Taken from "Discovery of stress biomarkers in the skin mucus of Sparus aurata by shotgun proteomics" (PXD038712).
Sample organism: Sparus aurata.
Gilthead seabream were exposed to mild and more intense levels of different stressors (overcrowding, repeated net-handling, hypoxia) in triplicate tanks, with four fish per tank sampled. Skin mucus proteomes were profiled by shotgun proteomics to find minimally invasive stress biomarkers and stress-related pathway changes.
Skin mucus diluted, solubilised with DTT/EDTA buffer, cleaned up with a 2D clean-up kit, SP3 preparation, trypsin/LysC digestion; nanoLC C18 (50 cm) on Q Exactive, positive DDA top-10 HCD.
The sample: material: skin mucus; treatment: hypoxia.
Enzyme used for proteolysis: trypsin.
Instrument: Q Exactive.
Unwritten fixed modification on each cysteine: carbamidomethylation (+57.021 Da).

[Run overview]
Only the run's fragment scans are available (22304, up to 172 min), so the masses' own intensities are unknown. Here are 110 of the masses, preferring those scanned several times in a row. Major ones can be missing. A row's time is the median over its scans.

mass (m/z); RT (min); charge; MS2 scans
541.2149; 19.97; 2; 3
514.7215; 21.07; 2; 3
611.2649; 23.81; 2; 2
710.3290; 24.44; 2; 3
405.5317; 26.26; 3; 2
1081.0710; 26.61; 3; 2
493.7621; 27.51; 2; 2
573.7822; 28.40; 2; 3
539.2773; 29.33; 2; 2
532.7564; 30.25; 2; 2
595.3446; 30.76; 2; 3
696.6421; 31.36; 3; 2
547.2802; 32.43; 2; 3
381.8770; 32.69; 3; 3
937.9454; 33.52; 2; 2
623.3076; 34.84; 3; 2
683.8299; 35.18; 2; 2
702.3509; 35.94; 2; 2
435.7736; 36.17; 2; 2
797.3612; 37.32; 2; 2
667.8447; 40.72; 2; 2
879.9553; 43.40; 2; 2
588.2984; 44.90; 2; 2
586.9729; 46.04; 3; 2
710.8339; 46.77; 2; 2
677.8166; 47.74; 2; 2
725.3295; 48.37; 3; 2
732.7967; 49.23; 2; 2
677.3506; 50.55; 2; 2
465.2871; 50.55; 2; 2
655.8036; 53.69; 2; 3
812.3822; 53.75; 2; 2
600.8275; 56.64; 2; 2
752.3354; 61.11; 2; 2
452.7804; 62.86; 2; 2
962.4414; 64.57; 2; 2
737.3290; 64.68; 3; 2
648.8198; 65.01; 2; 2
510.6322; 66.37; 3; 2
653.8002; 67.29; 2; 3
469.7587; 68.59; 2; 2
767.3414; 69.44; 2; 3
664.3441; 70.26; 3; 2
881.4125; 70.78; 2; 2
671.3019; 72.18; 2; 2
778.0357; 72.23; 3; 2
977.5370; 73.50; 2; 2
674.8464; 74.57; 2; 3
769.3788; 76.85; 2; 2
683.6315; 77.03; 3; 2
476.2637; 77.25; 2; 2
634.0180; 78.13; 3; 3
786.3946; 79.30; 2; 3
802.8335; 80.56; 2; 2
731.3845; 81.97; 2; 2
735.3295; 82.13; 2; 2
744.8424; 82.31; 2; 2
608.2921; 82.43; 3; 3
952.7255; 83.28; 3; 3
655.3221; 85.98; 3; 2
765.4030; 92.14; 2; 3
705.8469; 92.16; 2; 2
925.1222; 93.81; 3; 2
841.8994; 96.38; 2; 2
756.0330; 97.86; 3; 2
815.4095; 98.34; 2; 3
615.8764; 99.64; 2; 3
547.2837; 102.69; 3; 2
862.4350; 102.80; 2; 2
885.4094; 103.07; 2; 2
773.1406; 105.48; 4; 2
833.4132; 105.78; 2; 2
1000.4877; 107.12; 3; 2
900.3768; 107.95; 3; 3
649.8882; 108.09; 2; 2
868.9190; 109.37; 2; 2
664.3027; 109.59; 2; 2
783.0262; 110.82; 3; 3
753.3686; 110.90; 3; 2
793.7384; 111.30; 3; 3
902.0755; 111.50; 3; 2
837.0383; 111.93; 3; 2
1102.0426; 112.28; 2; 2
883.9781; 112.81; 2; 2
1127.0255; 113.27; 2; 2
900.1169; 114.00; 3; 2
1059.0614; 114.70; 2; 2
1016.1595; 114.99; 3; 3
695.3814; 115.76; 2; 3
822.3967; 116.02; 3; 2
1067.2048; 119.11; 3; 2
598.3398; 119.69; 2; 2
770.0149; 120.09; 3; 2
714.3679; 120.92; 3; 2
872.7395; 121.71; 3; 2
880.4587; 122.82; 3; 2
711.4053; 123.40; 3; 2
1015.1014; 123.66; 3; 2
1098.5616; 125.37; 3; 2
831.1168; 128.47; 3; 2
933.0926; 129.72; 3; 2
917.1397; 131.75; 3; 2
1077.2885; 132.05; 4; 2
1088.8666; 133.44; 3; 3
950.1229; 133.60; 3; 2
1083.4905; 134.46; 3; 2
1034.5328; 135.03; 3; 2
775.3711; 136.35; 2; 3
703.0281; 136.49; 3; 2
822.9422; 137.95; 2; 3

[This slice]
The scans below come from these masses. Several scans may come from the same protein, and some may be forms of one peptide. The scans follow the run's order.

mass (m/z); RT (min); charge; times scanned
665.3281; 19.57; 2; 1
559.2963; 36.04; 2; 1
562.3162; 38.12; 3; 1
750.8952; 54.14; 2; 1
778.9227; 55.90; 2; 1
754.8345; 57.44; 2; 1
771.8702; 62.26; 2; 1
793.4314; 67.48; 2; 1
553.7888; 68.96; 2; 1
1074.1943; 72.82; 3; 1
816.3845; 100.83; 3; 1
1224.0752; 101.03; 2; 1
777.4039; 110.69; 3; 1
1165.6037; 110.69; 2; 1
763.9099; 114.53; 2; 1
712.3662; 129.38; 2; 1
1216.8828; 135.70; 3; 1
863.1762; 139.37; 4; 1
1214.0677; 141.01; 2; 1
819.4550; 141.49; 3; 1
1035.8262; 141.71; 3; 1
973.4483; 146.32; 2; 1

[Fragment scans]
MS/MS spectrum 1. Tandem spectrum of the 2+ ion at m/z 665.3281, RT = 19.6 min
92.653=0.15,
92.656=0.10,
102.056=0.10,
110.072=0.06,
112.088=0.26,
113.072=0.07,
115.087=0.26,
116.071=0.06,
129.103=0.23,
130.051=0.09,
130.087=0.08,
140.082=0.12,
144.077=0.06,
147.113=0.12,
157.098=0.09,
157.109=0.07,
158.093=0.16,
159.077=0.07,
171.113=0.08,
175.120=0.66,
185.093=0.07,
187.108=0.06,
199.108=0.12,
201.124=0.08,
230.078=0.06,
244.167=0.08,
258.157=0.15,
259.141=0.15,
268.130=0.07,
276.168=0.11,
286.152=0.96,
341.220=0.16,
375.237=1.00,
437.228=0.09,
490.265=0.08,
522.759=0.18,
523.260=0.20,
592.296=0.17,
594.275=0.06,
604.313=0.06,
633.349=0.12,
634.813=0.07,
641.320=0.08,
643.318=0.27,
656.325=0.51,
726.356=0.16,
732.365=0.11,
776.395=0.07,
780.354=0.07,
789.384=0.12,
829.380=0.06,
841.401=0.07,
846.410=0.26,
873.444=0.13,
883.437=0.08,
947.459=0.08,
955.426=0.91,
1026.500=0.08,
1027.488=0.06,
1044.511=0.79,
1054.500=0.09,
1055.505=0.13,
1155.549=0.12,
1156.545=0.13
Labelled peaks: a1 at 102.056; immonium R-NH3 at 112.088; b1 at 130.051; y1-H2O at 157.109; y1-NH3 at 158.093; internal TG at 159.077; internal PT-CO at 171.113; y1 at 175.120; internal PT at 199.108; internal VT at 201.124; internal ND at 230.078; a2 at 258.157; y2-NH3 at 259.141; y2 at 276.168; b2 at 286.152; y3 at 375.237; y4 at 490.265; y11++ at 522.759; b5-H2O at 523.260; y12-NH3++ at 592.296; y5 at 604.313; prec-H2O++ at 656.325; b8 at 726.356; y7 at 732.365; y8 at 789.384; y9-NH3 at 829.380; y9 at 846.410; y10 at 947.459; b10 at 955.426; y11-H2O at 1026.500; y11-NH3 at 1027.488; y11 at 1044.511; b11 at 1054.500; b12 at 1155.549; b12 13C at 1156.545
Putative peptide: [Acetyl]-SRPTGGGANDVTR
Confidence: secure, 99%
Runners-up: none close
From: Myosin-10-like (myh14, A0A671X426)

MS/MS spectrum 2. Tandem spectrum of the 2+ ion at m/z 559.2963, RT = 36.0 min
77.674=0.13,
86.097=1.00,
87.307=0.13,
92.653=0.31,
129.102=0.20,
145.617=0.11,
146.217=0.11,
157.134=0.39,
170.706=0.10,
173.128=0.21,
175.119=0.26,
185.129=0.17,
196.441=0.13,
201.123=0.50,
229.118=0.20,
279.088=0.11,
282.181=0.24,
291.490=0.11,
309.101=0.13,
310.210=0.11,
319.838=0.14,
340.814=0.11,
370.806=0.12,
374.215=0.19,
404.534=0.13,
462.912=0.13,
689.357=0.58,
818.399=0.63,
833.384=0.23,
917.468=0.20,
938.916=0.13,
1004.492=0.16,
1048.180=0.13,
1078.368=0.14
Labelled peaks: immonium L/I at 86.097; a2 at 173.128; y1 at 175.119; b2 at 201.123; internal VE at 229.118; b3-H2O at 282.181; y3 at 374.215; y6 at 689.357; y7 at 818.399; y8 at 917.468; y9 at 1004.492
Putative peptide: LSVEESVAQR
Confidence: secure, 99%
Runners-up: none close
From: Epiplakin 1 (EPPK1, A0A671YTV0)

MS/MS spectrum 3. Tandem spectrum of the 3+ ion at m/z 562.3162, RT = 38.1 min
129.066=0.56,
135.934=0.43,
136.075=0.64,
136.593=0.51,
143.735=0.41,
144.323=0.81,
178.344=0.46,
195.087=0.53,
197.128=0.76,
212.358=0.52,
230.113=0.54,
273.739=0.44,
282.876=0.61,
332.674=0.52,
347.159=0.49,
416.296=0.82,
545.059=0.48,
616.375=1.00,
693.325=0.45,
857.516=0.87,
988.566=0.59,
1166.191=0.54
Labelled peaks: y3 at 416.296; y5 at 616.375; y7 at 857.516
Putative peptide: QIQTQTQQLAELRK
Confidence: uncertain, 60%
Runners-up: something else (uncertain, 40%)
From: Myosin-10-like (myh14, A0A671X426), if the peptide is right

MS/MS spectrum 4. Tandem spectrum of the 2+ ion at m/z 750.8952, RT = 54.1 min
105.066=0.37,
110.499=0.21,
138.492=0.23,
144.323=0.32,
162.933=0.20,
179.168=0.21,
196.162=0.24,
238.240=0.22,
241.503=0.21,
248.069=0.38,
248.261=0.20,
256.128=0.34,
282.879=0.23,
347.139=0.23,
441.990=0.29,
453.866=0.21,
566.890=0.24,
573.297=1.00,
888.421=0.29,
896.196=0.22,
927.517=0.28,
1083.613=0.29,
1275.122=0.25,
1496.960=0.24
Labelled peaks: b2 at 248.069; b3 at 347.139; y5 at 573.297; y8 at 927.517; y10 at 1083.613
Putative peptide: SCVAGVILQPSNQK
Confidence: probable, 90%
Runners-up: none close
From: Epiplakin 1 (EPPK1, A0A671YTV0)

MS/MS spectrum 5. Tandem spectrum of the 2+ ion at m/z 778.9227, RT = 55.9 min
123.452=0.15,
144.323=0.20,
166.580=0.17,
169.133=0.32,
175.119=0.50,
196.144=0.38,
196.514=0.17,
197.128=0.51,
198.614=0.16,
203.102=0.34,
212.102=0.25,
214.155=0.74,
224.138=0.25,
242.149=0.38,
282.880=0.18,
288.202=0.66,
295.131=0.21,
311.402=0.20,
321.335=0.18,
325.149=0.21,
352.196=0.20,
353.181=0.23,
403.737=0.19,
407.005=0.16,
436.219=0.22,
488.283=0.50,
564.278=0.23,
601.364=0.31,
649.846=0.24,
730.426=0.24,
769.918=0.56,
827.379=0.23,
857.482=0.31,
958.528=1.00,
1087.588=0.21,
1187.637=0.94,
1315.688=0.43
Labelled peaks: y1 at 175.119; a2 at 214.155; b2-H2O at 224.138; b2 at 242.149; y2 at 288.202; b3-H2O at 352.196; b3-NH3 at 353.181; y4 at 488.283; y5 at 601.364; y11-NH3++ at 649.846; prec-H2O++ at 769.918; y7 at 857.482; y8 at 958.528; y10 at 1187.637; y11 at 1315.688
Putative peptide: QIQTQTQQLAELR
Confidence: secure, 99%
Runners-up: none close
From: Myosin-10-like (myh14, A0A671X426)

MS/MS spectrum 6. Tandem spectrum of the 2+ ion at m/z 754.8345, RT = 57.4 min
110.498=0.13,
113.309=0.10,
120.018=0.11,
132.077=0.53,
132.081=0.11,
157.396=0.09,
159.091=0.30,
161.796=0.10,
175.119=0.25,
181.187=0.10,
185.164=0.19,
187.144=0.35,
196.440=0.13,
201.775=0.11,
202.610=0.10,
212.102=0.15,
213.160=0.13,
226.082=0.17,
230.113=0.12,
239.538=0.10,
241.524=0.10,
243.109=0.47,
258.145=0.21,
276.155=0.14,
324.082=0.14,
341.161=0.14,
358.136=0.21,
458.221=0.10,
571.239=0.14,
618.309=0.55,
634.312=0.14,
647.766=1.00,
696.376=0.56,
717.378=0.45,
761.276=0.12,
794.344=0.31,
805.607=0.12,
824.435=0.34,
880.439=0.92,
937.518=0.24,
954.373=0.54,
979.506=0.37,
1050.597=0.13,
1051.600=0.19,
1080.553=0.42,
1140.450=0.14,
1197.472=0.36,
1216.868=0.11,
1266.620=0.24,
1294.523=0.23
Labelled peaks: immonium W at 159.091; y1 at 175.119; a2 at 187.144; internal PGW at 341.161; y6 at 634.312; y11++ at 647.766; y7 at 794.344; y8 at 954.373; y9 at 1140.450; y10 at 1197.472; y11 at 1294.523
Putative peptide: TLPGWCCSTEAAR
Confidence: secure, 99%
Runners-up: none close
From: Adenylosuccinate synthetase (adssl, A0A671TPA6)
Apparently also in the isolation window: NQDATVYVGGLDEK/2 at m/z 754.86, with b2 at 243.109; y2 at 276.155; b3 at 358.136; y6 at 618.309; y7 at 717.378; y8 at 880.439; y9 at 979.506; y10 at 1080.553; y12 at 1266.620

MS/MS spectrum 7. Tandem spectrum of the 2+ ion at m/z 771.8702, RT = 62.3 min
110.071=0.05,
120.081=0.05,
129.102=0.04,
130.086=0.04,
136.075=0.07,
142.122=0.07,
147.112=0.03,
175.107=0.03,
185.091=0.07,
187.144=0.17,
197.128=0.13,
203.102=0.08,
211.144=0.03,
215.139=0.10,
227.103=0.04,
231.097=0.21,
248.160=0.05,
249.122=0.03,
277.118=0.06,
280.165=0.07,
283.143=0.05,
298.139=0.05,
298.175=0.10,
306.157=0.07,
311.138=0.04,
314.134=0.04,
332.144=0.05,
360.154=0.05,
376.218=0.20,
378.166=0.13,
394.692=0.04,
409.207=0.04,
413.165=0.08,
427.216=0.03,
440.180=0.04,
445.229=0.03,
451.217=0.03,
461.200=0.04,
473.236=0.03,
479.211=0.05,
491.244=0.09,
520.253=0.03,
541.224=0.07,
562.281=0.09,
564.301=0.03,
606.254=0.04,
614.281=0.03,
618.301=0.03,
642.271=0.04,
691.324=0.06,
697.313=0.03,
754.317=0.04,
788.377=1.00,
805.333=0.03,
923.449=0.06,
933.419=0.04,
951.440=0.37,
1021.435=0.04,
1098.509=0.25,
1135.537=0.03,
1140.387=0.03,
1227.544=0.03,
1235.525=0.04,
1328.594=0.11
Labelled peaks: immonium F at 120.081; y1-H2O at 129.102; y1-NH3 at 130.086; immonium Y at 136.075; y1 at 147.112; internal TT-CO at 175.107; internal TT-H2O at 185.091; a2 at 187.144; b2-H2O at 197.128; internal TT at 203.102; b2 at 215.139; internal PE at 227.103; internal TE at 231.097; y2 at 248.160; internal EF-CO at 249.122; internal EF at 277.118; internal FY-CO at 283.143; internal PEA at 298.139; b3-H2O at 298.175; internal FY at 311.138; internal TTE-H2O at 314.134; internal TTE at 332.144; internal TEF-H2O at 360.154; y4 at 376.218; internal TEF at 378.166; y8++ at 394.692; internal PEAD at 413.165; b4-H2O at 427.216; internal EFY at 440.180; b4 at 445.229; internal YPEA at 461.200; y5-H2O at 473.236; internal TTEF at 479.211; y5 at 491.244; internal TEFY at 541.224; y6 at 562.281; y11++ at 614.281; y7 at 691.324; y8 at 788.377; y9 at 951.440; y10 at 1098.509; y11 at 1227.544; y12 at 1328.594
Putative peptide: ITTEFYPEADGATK
Confidence: secure, 99%
Runners-up: none close
From: Eukaryotic translation initiation factor 3 subunit B (EIF3B, A0A671UYD8)

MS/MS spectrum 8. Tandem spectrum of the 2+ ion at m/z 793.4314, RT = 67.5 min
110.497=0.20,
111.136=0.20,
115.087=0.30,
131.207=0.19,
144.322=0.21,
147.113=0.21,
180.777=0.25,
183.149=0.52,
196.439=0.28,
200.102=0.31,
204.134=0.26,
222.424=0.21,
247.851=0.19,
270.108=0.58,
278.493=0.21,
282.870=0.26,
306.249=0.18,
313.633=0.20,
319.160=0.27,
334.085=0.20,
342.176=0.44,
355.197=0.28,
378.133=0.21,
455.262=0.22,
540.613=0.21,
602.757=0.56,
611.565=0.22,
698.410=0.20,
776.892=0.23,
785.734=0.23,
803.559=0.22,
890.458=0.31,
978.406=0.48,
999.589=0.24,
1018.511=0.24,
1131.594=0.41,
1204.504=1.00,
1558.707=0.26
Labelled peaks: a2 at 115.087; y1 at 147.113; y2 at 204.134; y3 at 319.160; b4 at 342.176; b5 at 455.262; y9 at 890.458; y10 at 1018.511; y11 at 1131.594
Putative peptide: AAAQLLQAQSLTAN[Deamidated]GK
Confidence: probable, 90%
Runners-up: none close
From: Septin (SEPTIN10, A0A671WK05)

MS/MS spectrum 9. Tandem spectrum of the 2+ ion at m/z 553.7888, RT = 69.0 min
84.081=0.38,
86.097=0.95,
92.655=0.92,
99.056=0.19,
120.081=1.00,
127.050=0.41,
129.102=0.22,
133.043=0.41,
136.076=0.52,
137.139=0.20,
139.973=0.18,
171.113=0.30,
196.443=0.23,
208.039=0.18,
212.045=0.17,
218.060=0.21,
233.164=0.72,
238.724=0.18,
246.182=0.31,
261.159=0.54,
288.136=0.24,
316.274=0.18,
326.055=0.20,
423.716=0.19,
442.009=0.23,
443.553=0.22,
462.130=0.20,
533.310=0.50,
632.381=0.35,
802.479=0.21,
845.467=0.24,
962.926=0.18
Labelled peaks: immonium K-NH3 at 84.081; immonium L/I at 86.097; y1-H2O at 129.102; a1 at 133.043; b2 at 218.060; y2 at 246.182; internal VGM at 288.136; y5 at 533.310; y6 at 632.381; y8 at 802.479
Putative peptide: CGSGIVGMVVK
Confidence: secure, 99%
Runners-up: none close
From: PDZ and LIM domain 1 (elfin) (PDLIM1, A0A671XU00)

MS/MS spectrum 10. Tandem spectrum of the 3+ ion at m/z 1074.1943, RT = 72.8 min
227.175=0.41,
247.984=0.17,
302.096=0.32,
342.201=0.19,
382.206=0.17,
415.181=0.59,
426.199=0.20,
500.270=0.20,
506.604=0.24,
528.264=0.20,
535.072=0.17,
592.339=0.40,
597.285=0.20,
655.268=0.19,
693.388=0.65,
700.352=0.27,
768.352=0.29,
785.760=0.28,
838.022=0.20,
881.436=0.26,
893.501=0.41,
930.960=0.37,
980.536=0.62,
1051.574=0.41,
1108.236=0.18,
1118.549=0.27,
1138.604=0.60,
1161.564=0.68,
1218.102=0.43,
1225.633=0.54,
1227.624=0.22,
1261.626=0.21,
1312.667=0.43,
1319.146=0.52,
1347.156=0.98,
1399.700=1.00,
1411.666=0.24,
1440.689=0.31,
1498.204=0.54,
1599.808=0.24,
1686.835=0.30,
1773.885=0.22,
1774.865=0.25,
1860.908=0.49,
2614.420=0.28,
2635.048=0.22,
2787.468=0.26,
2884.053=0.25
Labelled peaks: no ion series assigned
Putative peptide: unidentified

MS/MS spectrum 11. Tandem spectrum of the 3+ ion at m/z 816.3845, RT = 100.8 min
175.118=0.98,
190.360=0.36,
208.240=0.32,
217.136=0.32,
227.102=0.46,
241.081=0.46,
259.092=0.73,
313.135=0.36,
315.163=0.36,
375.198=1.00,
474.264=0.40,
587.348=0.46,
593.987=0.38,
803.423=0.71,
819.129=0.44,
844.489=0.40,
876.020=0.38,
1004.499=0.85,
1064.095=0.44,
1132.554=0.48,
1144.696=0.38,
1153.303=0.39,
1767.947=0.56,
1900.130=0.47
Labelled peaks: y1 at 175.118; internal EE-H2O at 241.081; internal EE at 259.092; b3 at 315.163; y3 at 375.198; y4 at 474.264; y5 at 587.348; y7 at 803.423; y9 at 1004.499; y10 at 1132.554
Putative peptide: VSQLEEELEEEQSNSELVAER
Confidence: probable, 90%
Runners-up: none close
From: Myosin-10-like (myh14, A0A671X426)

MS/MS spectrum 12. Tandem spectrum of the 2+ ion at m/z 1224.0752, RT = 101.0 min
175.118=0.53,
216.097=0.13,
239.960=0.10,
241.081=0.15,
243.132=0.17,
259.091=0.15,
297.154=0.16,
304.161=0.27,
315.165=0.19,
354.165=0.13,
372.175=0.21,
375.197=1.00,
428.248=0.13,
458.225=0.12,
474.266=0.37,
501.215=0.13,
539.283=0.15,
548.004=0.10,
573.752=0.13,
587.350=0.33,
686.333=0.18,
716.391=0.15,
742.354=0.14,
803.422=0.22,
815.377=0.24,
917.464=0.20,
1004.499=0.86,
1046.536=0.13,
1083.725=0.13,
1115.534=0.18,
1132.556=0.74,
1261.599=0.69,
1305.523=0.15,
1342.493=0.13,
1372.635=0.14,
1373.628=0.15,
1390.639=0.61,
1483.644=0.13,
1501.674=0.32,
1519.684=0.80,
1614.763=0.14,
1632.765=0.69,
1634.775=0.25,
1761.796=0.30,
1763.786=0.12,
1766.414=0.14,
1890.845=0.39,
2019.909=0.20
Same neutral mass as scan 11, at another charge and at about the same time. Shared peaks include scan 11's b3, y1, y3, y4, y5, y7, y9 and y10.
Labelled peaks: y1 at 175.118; internal SQ at 216.097; internal EE-H2O at 241.081; internal LE at 243.132; internal EE at 259.091; b3-H2O at 297.154; y2 at 304.161; b3 at 315.165; internal LEE-H2O at 354.165; internal LEE at 372.175; y3 at 375.197; b4 at 428.248; internal SQLE at 458.225; y4 at 474.266; internal LEEE at 501.215; b5-H2O at 539.283; y5 at 587.350; b6 at 686.333; y6 at 716.391; y7 at 803.422; b7 at 815.377; y8 at 917.464; y9 at 1004.499; y10-NH3 at 1115.534; y10 at 1132.556; y11 at 1261.599; y12-H2O at 1372.635; y12-H2O 13C at 1373.628; y12 at 1390.639; y13-H2O at 1501.674; y13 at 1519.684; y14-H2O at 1614.763; y14 at 1632.765; y15 at 1761.796; y16 at 1890.845; y17 at 2019.909
Putative peptide: VSQLEEELEEEQSNSELVAER
Confidence: secure, 99%
Runners-up: none close
From: Myosin-10-like (myh14, A0A671X426)

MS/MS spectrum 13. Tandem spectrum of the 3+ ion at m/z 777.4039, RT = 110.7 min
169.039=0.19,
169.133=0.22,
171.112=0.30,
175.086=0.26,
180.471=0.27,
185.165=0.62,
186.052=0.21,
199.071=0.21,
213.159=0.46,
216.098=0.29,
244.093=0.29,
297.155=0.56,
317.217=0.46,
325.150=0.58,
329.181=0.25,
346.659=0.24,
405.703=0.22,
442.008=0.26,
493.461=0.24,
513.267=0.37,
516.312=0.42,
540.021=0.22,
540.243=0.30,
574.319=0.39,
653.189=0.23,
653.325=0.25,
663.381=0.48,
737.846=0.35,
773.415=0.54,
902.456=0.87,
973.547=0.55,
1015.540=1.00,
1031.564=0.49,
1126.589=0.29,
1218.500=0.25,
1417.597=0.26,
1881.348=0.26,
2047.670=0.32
Labelled peaks: a2 at 185.165; b2 at 213.159; y3 at 317.217; y6 at 516.312; y7 at 663.381; y10 at 973.547
Putative peptide: IVGLDQVSTGENSGPVNFGAAGLK
Confidence: uncertain, 60%
Runners-up: something else (uncertain, 40%)
From: Myosin-10-like (myh14, A0A671X426), if the peptide is right

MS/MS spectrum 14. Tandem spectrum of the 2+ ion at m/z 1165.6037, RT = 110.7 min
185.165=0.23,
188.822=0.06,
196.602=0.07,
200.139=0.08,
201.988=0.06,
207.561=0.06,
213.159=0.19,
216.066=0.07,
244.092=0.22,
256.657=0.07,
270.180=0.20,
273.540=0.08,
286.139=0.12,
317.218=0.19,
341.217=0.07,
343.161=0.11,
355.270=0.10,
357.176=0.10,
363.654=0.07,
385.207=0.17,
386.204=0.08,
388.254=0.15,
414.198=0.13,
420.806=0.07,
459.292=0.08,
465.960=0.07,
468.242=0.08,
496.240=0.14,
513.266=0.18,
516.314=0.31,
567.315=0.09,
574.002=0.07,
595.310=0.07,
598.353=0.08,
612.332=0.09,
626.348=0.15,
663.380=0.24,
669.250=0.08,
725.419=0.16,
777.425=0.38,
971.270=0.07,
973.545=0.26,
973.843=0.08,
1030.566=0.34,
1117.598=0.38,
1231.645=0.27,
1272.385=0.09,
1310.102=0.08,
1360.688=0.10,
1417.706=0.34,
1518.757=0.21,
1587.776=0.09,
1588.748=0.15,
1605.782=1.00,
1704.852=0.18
Labelled peaks: a2 at 185.165; b2 at 213.159; internal DQ at 244.092; b3 at 270.180; internal GLD at 286.139; y3 at 317.218; internal DQV at 343.161; internal LDQ at 357.176; internal VGLD at 385.207; y4 at 388.254; internal GLDQ at 414.198; y5 at 459.292; y6 at 516.314; a6 at 598.353; b6 at 626.348; y7 at 663.380; b7 at 725.419; y8 at 777.425; y10 at 973.545; y11 at 1030.566; y12 at 1117.598; y13 at 1231.645; y14 at 1360.688; y15 at 1417.706; y16 at 1518.757; y17-H2O at 1587.776; y17-NH3 at 1588.748; y17 at 1605.782; y18 at 1704.852
Putative peptide: IVGLDQVSTGENSGPVNFGAAGLK
Confidence: secure, 99%
Runners-up: none close
From: Myosin-10-like (myh14, A0A671X426)

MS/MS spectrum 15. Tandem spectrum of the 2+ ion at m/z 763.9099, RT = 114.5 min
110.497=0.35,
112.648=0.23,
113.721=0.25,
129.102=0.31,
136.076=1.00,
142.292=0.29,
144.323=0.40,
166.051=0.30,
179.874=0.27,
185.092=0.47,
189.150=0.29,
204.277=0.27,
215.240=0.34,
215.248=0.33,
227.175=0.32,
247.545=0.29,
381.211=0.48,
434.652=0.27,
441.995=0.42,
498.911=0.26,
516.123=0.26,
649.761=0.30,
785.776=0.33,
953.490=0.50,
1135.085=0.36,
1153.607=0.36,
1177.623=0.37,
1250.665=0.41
Labelled peaks: y1-H2O at 129.102; immonium Y at 136.076; y3 at 381.211; y9 at 953.490; y11 at 1153.607; y12 at 1250.665
Putative peptide: LYPSLSTIGDVSFK
Confidence: probable, 90%
Runners-up: none close
From: Malic enzyme (ME1, A0A671WGN2)

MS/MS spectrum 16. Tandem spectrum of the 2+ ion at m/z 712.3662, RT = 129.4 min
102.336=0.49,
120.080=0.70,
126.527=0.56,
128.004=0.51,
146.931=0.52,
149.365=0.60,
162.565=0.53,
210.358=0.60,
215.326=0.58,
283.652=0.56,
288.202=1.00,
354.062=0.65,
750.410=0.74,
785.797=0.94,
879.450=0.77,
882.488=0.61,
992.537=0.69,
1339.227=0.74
Labelled peaks: immonium F at 120.080; y2 at 288.202; y6 at 750.410; y7 at 879.450; y8 at 992.537
Putative peptide: AGTAMLESFIDLR
Confidence: probable, 90%
Runners-up: none close
From: Deoxyribodipyrimidine photo-lyase (cpdp, A0A671ULS9)

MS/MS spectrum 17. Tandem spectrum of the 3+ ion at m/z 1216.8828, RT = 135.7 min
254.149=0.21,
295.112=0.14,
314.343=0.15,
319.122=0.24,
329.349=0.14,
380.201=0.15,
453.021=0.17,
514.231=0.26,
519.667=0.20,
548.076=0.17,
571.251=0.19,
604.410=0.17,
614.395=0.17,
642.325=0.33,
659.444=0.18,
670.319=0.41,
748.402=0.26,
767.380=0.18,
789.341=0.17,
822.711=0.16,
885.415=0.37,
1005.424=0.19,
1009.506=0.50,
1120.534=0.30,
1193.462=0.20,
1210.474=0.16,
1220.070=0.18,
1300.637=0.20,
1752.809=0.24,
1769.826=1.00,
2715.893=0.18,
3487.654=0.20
Labelled peaks: internal VPG at 254.149; a2 at 319.122; internal PGVME at 514.231; internal PGVMEG at 571.251; y7 at 748.402; y17++ at 885.415; y10 at 1009.506; y11-NH3 at 1120.534; b10-NH3 at 1193.462; b10 at 1210.474; y24++ at 1220.070; y12 at 1300.637; y17-NH3 at 1752.809; y17 at 1769.826
Putative peptide: CWSSDTYNPVPGVMEGVPSGNNYQGGFGTQLMAK
Confidence: uncertain, 60%
Runners-up: something else (uncertain, 40%)
From: 3-hydroxyisobutyrate dehydrogenase (HIBADH, A0A671UV77), if the peptide is right

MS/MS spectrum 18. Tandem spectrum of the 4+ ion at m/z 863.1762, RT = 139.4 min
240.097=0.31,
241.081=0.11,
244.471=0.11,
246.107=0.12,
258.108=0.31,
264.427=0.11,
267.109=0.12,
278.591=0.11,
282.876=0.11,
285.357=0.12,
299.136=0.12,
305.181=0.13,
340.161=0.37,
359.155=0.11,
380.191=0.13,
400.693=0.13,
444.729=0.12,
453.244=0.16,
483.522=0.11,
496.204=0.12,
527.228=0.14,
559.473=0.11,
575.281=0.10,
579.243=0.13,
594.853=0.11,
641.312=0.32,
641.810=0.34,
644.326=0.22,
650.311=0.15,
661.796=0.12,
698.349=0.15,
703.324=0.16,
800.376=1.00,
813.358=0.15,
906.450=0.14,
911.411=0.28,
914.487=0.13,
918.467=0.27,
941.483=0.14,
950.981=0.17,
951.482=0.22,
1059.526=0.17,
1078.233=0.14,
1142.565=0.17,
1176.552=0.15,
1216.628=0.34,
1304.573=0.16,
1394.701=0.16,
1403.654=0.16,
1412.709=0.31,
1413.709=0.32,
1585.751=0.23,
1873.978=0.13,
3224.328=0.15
Labelled peaks: y3 at 305.181; internal PQN at 340.161; internal QPGP at 380.191; y8++ at 400.693; b8++ at 444.729; internal IPQN at 453.244; internal PGPED at 496.204; b11-H2O++ at 641.312; b11-H2O++ 13C at 641.810; b6 at 644.326; b11++ at 650.311; b12-NH3++ at 698.349; y7 at 703.324; y8 at 800.376; y9-NH3 at 911.411; y11 at 1142.565; b12-H2O at 1394.701; b12 at 1412.709; b12 13C at 1413.709; y15 at 1585.751
Putative peptide: LGQHAHPFYFTIPQNLPCSVTLQPGPEDTGK
Confidence: probable, 90%
Runners-up: none close
From: Arrestin beta 2 (ARRB2, A0A671VBI5)

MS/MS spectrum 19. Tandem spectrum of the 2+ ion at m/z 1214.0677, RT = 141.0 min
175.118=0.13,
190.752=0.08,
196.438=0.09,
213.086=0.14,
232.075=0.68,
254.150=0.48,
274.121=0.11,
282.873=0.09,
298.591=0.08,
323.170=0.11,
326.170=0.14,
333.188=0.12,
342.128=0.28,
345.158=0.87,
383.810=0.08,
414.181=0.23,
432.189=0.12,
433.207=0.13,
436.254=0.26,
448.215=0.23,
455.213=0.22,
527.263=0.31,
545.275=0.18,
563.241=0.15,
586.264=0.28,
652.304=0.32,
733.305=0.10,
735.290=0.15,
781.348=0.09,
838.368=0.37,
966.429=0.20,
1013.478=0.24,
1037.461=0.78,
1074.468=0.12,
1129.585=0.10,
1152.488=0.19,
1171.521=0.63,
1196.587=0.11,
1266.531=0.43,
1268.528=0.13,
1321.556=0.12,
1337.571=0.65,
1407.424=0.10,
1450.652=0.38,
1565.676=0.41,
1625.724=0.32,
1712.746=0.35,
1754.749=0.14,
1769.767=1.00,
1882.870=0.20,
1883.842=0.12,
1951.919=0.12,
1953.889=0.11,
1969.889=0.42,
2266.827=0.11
Labelled peaks: y1 at 175.118; b2 at 232.075; internal CL at 274.121; b3 at 345.158; internal LGFD at 433.207; b5-H2O at 527.263; b5 at 545.275; y5 at 652.304; y6 at 781.348; y7 at 838.368; y8 at 966.429; y9 at 1037.461; y10 at 1152.488; y11 at 1266.531; y12 at 1337.571; y13 at 1450.652; y14 at 1565.676; y15 at 1712.746; y16 at 1769.767; y18 at 1969.889
Putative peptide: ACLISLGFDIANDAQGENEFSR
Confidence: secure, 99%
Runners-up: none close
From: a variant or close relative of Actinin, alpha 1 (ACTN1, A0A671YEA6)

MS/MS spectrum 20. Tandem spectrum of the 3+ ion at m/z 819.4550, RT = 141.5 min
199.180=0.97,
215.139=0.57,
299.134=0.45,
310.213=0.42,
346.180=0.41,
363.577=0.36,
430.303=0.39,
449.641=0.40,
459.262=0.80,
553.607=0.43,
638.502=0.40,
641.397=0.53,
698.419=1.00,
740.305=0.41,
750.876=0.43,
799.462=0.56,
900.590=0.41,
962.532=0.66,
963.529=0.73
Labelled peaks: a2 at 199.180; internal IT at 215.139; internal SPN at 299.134; b3-H2O at 310.213; internal ITM at 346.180; y4 at 430.303; b4 at 459.262; y6 at 641.397; y7 at 698.419; y8 at 799.462; y9 at 962.532; y9 13C at 963.529
Putative peptide: IITMLPSSPNVIEVYTGPNGILK
Confidence: probable, 90%
Runners-up: none close
From: 3-hydroxyisobutyrate dehydrogenase (HIBADH, A0A671UV77)

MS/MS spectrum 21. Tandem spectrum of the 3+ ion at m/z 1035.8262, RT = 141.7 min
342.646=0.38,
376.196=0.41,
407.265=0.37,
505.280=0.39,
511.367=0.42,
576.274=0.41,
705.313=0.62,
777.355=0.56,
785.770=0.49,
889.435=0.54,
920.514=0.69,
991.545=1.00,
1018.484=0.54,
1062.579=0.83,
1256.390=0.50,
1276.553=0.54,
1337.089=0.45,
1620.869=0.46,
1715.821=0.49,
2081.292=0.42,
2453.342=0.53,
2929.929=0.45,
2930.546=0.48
Labelled peaks: y3 at 376.196; y5 at 576.274; y6 at 705.313; y8 at 889.435; y9 at 1018.484; y11 at 1276.553
Putative peptide: SLETEAENLRVQTQDLEEELAEAENSR at M+2
Confidence: outside chance, 25%
Runners-up: SLETEAEN[Deamidated]LRVQTQDLEEELAEAENSR at M+1 (outside chance, 20%); SLETEAENLRVQTQ[Deamidated]DLEEELAEAENSR at M+1 (outside chance, 10%); SLETEAENLRVQ[Deamidated]TQDLEEELAEAENSR at M+1 (outside chance, 5%); something else (uncertain, 40%)
A deamidated peptide is hard to tell from a heavier isotope of the unmodified one.
From: Myosin-10-like (myh14, A0A671X426), if the peptide is right

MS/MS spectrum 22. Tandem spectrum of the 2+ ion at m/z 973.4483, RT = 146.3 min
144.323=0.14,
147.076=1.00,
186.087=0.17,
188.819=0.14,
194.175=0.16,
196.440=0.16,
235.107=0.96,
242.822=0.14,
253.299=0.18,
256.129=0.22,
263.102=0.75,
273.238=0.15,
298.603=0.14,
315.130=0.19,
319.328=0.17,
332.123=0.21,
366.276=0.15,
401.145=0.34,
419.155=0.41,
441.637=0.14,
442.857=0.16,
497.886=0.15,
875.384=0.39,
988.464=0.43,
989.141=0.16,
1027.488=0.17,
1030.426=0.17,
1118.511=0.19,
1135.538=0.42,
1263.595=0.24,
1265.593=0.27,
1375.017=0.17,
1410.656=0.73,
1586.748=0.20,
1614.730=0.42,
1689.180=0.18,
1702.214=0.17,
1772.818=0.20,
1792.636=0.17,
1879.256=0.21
Labelled peaks: y1 at 147.076; internal GQ at 186.087; a2 at 235.107; b2 at 263.102; y3-NH3 at 315.130; b3-H2O at 332.123; b4-H2O at 419.155; y7 at 875.384; y8 at 988.464; y9-NH3 at 1118.511; y9 at 1135.538; y10 at 1263.595; y11 at 1410.656; a13 at 1586.748; b13 at 1614.730
Putative peptide: DFSSVFQFLREEEGQQ
Confidence: secure, 99%
Runners-up: none close
From: 3-hydroxyisobutyrate dehydrogenase (HIBADH, A0A671UV77)

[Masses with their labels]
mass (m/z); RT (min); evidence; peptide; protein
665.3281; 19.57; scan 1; [Acetyl]-SRPTGGGANDVTR; myh14
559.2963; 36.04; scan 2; LSVEESVAQR; EPPK1
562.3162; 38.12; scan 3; QIQTQTQQLAELRK (uncertain); myh14, if the peptide is right
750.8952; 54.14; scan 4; SCVAGVILQPSNQK; EPPK1
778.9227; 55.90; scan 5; QIQTQTQQLAELR; myh14
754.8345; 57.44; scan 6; TLPGWCCSTEAAR; adssl
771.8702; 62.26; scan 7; ITTEFYPEADGATK; EIF3B
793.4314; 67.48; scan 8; AAAQLLQAQSLTAN[Deamidated]GK; SEPTIN10
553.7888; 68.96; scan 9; CGSGIVGMVVK; PDLIM1
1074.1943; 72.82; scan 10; not assigned; -
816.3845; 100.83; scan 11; VSQLEEELEEEQSNSELVAER; myh14
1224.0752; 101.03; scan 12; VSQLEEELEEEQSNSELVAER; myh14
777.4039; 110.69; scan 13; IVGLDQVSTGENSGPVNFGAAGLK (uncertain); myh14, if the peptide is right
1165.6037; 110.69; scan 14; IVGLDQVSTGENSGPVNFGAAGLK; myh14
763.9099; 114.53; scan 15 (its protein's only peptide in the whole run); LYPSLSTIGDVSFK; ME1 (rests on one peptide)
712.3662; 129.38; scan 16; AGTAMLESFIDLR; cpdp
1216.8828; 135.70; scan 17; CWSSDTYNPVPGVMEGVPSGNNYQGGFGTQLMAK (uncertain); HIBADH, if the peptide is right
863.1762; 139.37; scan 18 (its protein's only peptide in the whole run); LGQHAHPFYFTIPQNLPCSVTLQPGPEDTGK; ARRB2 (rests on one peptide)
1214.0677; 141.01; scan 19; ACLISLGFDIANDAQGENEFSR; a variant or close relative of ACTN1
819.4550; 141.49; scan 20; IITMLPSSPNVIEVYTGPNGILK; HIBADH
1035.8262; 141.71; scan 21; SLETEAENLRVQTQDLEEELAEAENSR at M+2 (only a guess); myh14, if the peptide is right
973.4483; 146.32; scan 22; DFSSVFQFLREEEGQQ; HIBADH

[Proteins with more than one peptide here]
- Scans 1, 5, 11, 12 and 14: 4 peptides of Myosin-10-like (myh14, A0A671X426). These scans cover residues 2-14, 665-688, 1409-1421 and 1782-1802 of its 2039 residues. Scans 3, 13 and 21 may belong here too.
- Scans 2 and 4: 2 peptides of Epiplakin 1 (EPPK1, A0A671YTV0). These scans cover residues 624-637 and 1652-1661 of its 3396 residues.
- Scans 20 and 22: 2 peptides of 3-hydroxyisobutyrate dehydrogenase (HIBADH, A0A671UV77). These scans cover residues 92-114 and 315-330 of its 330 residues. Scan 17 may belong here too.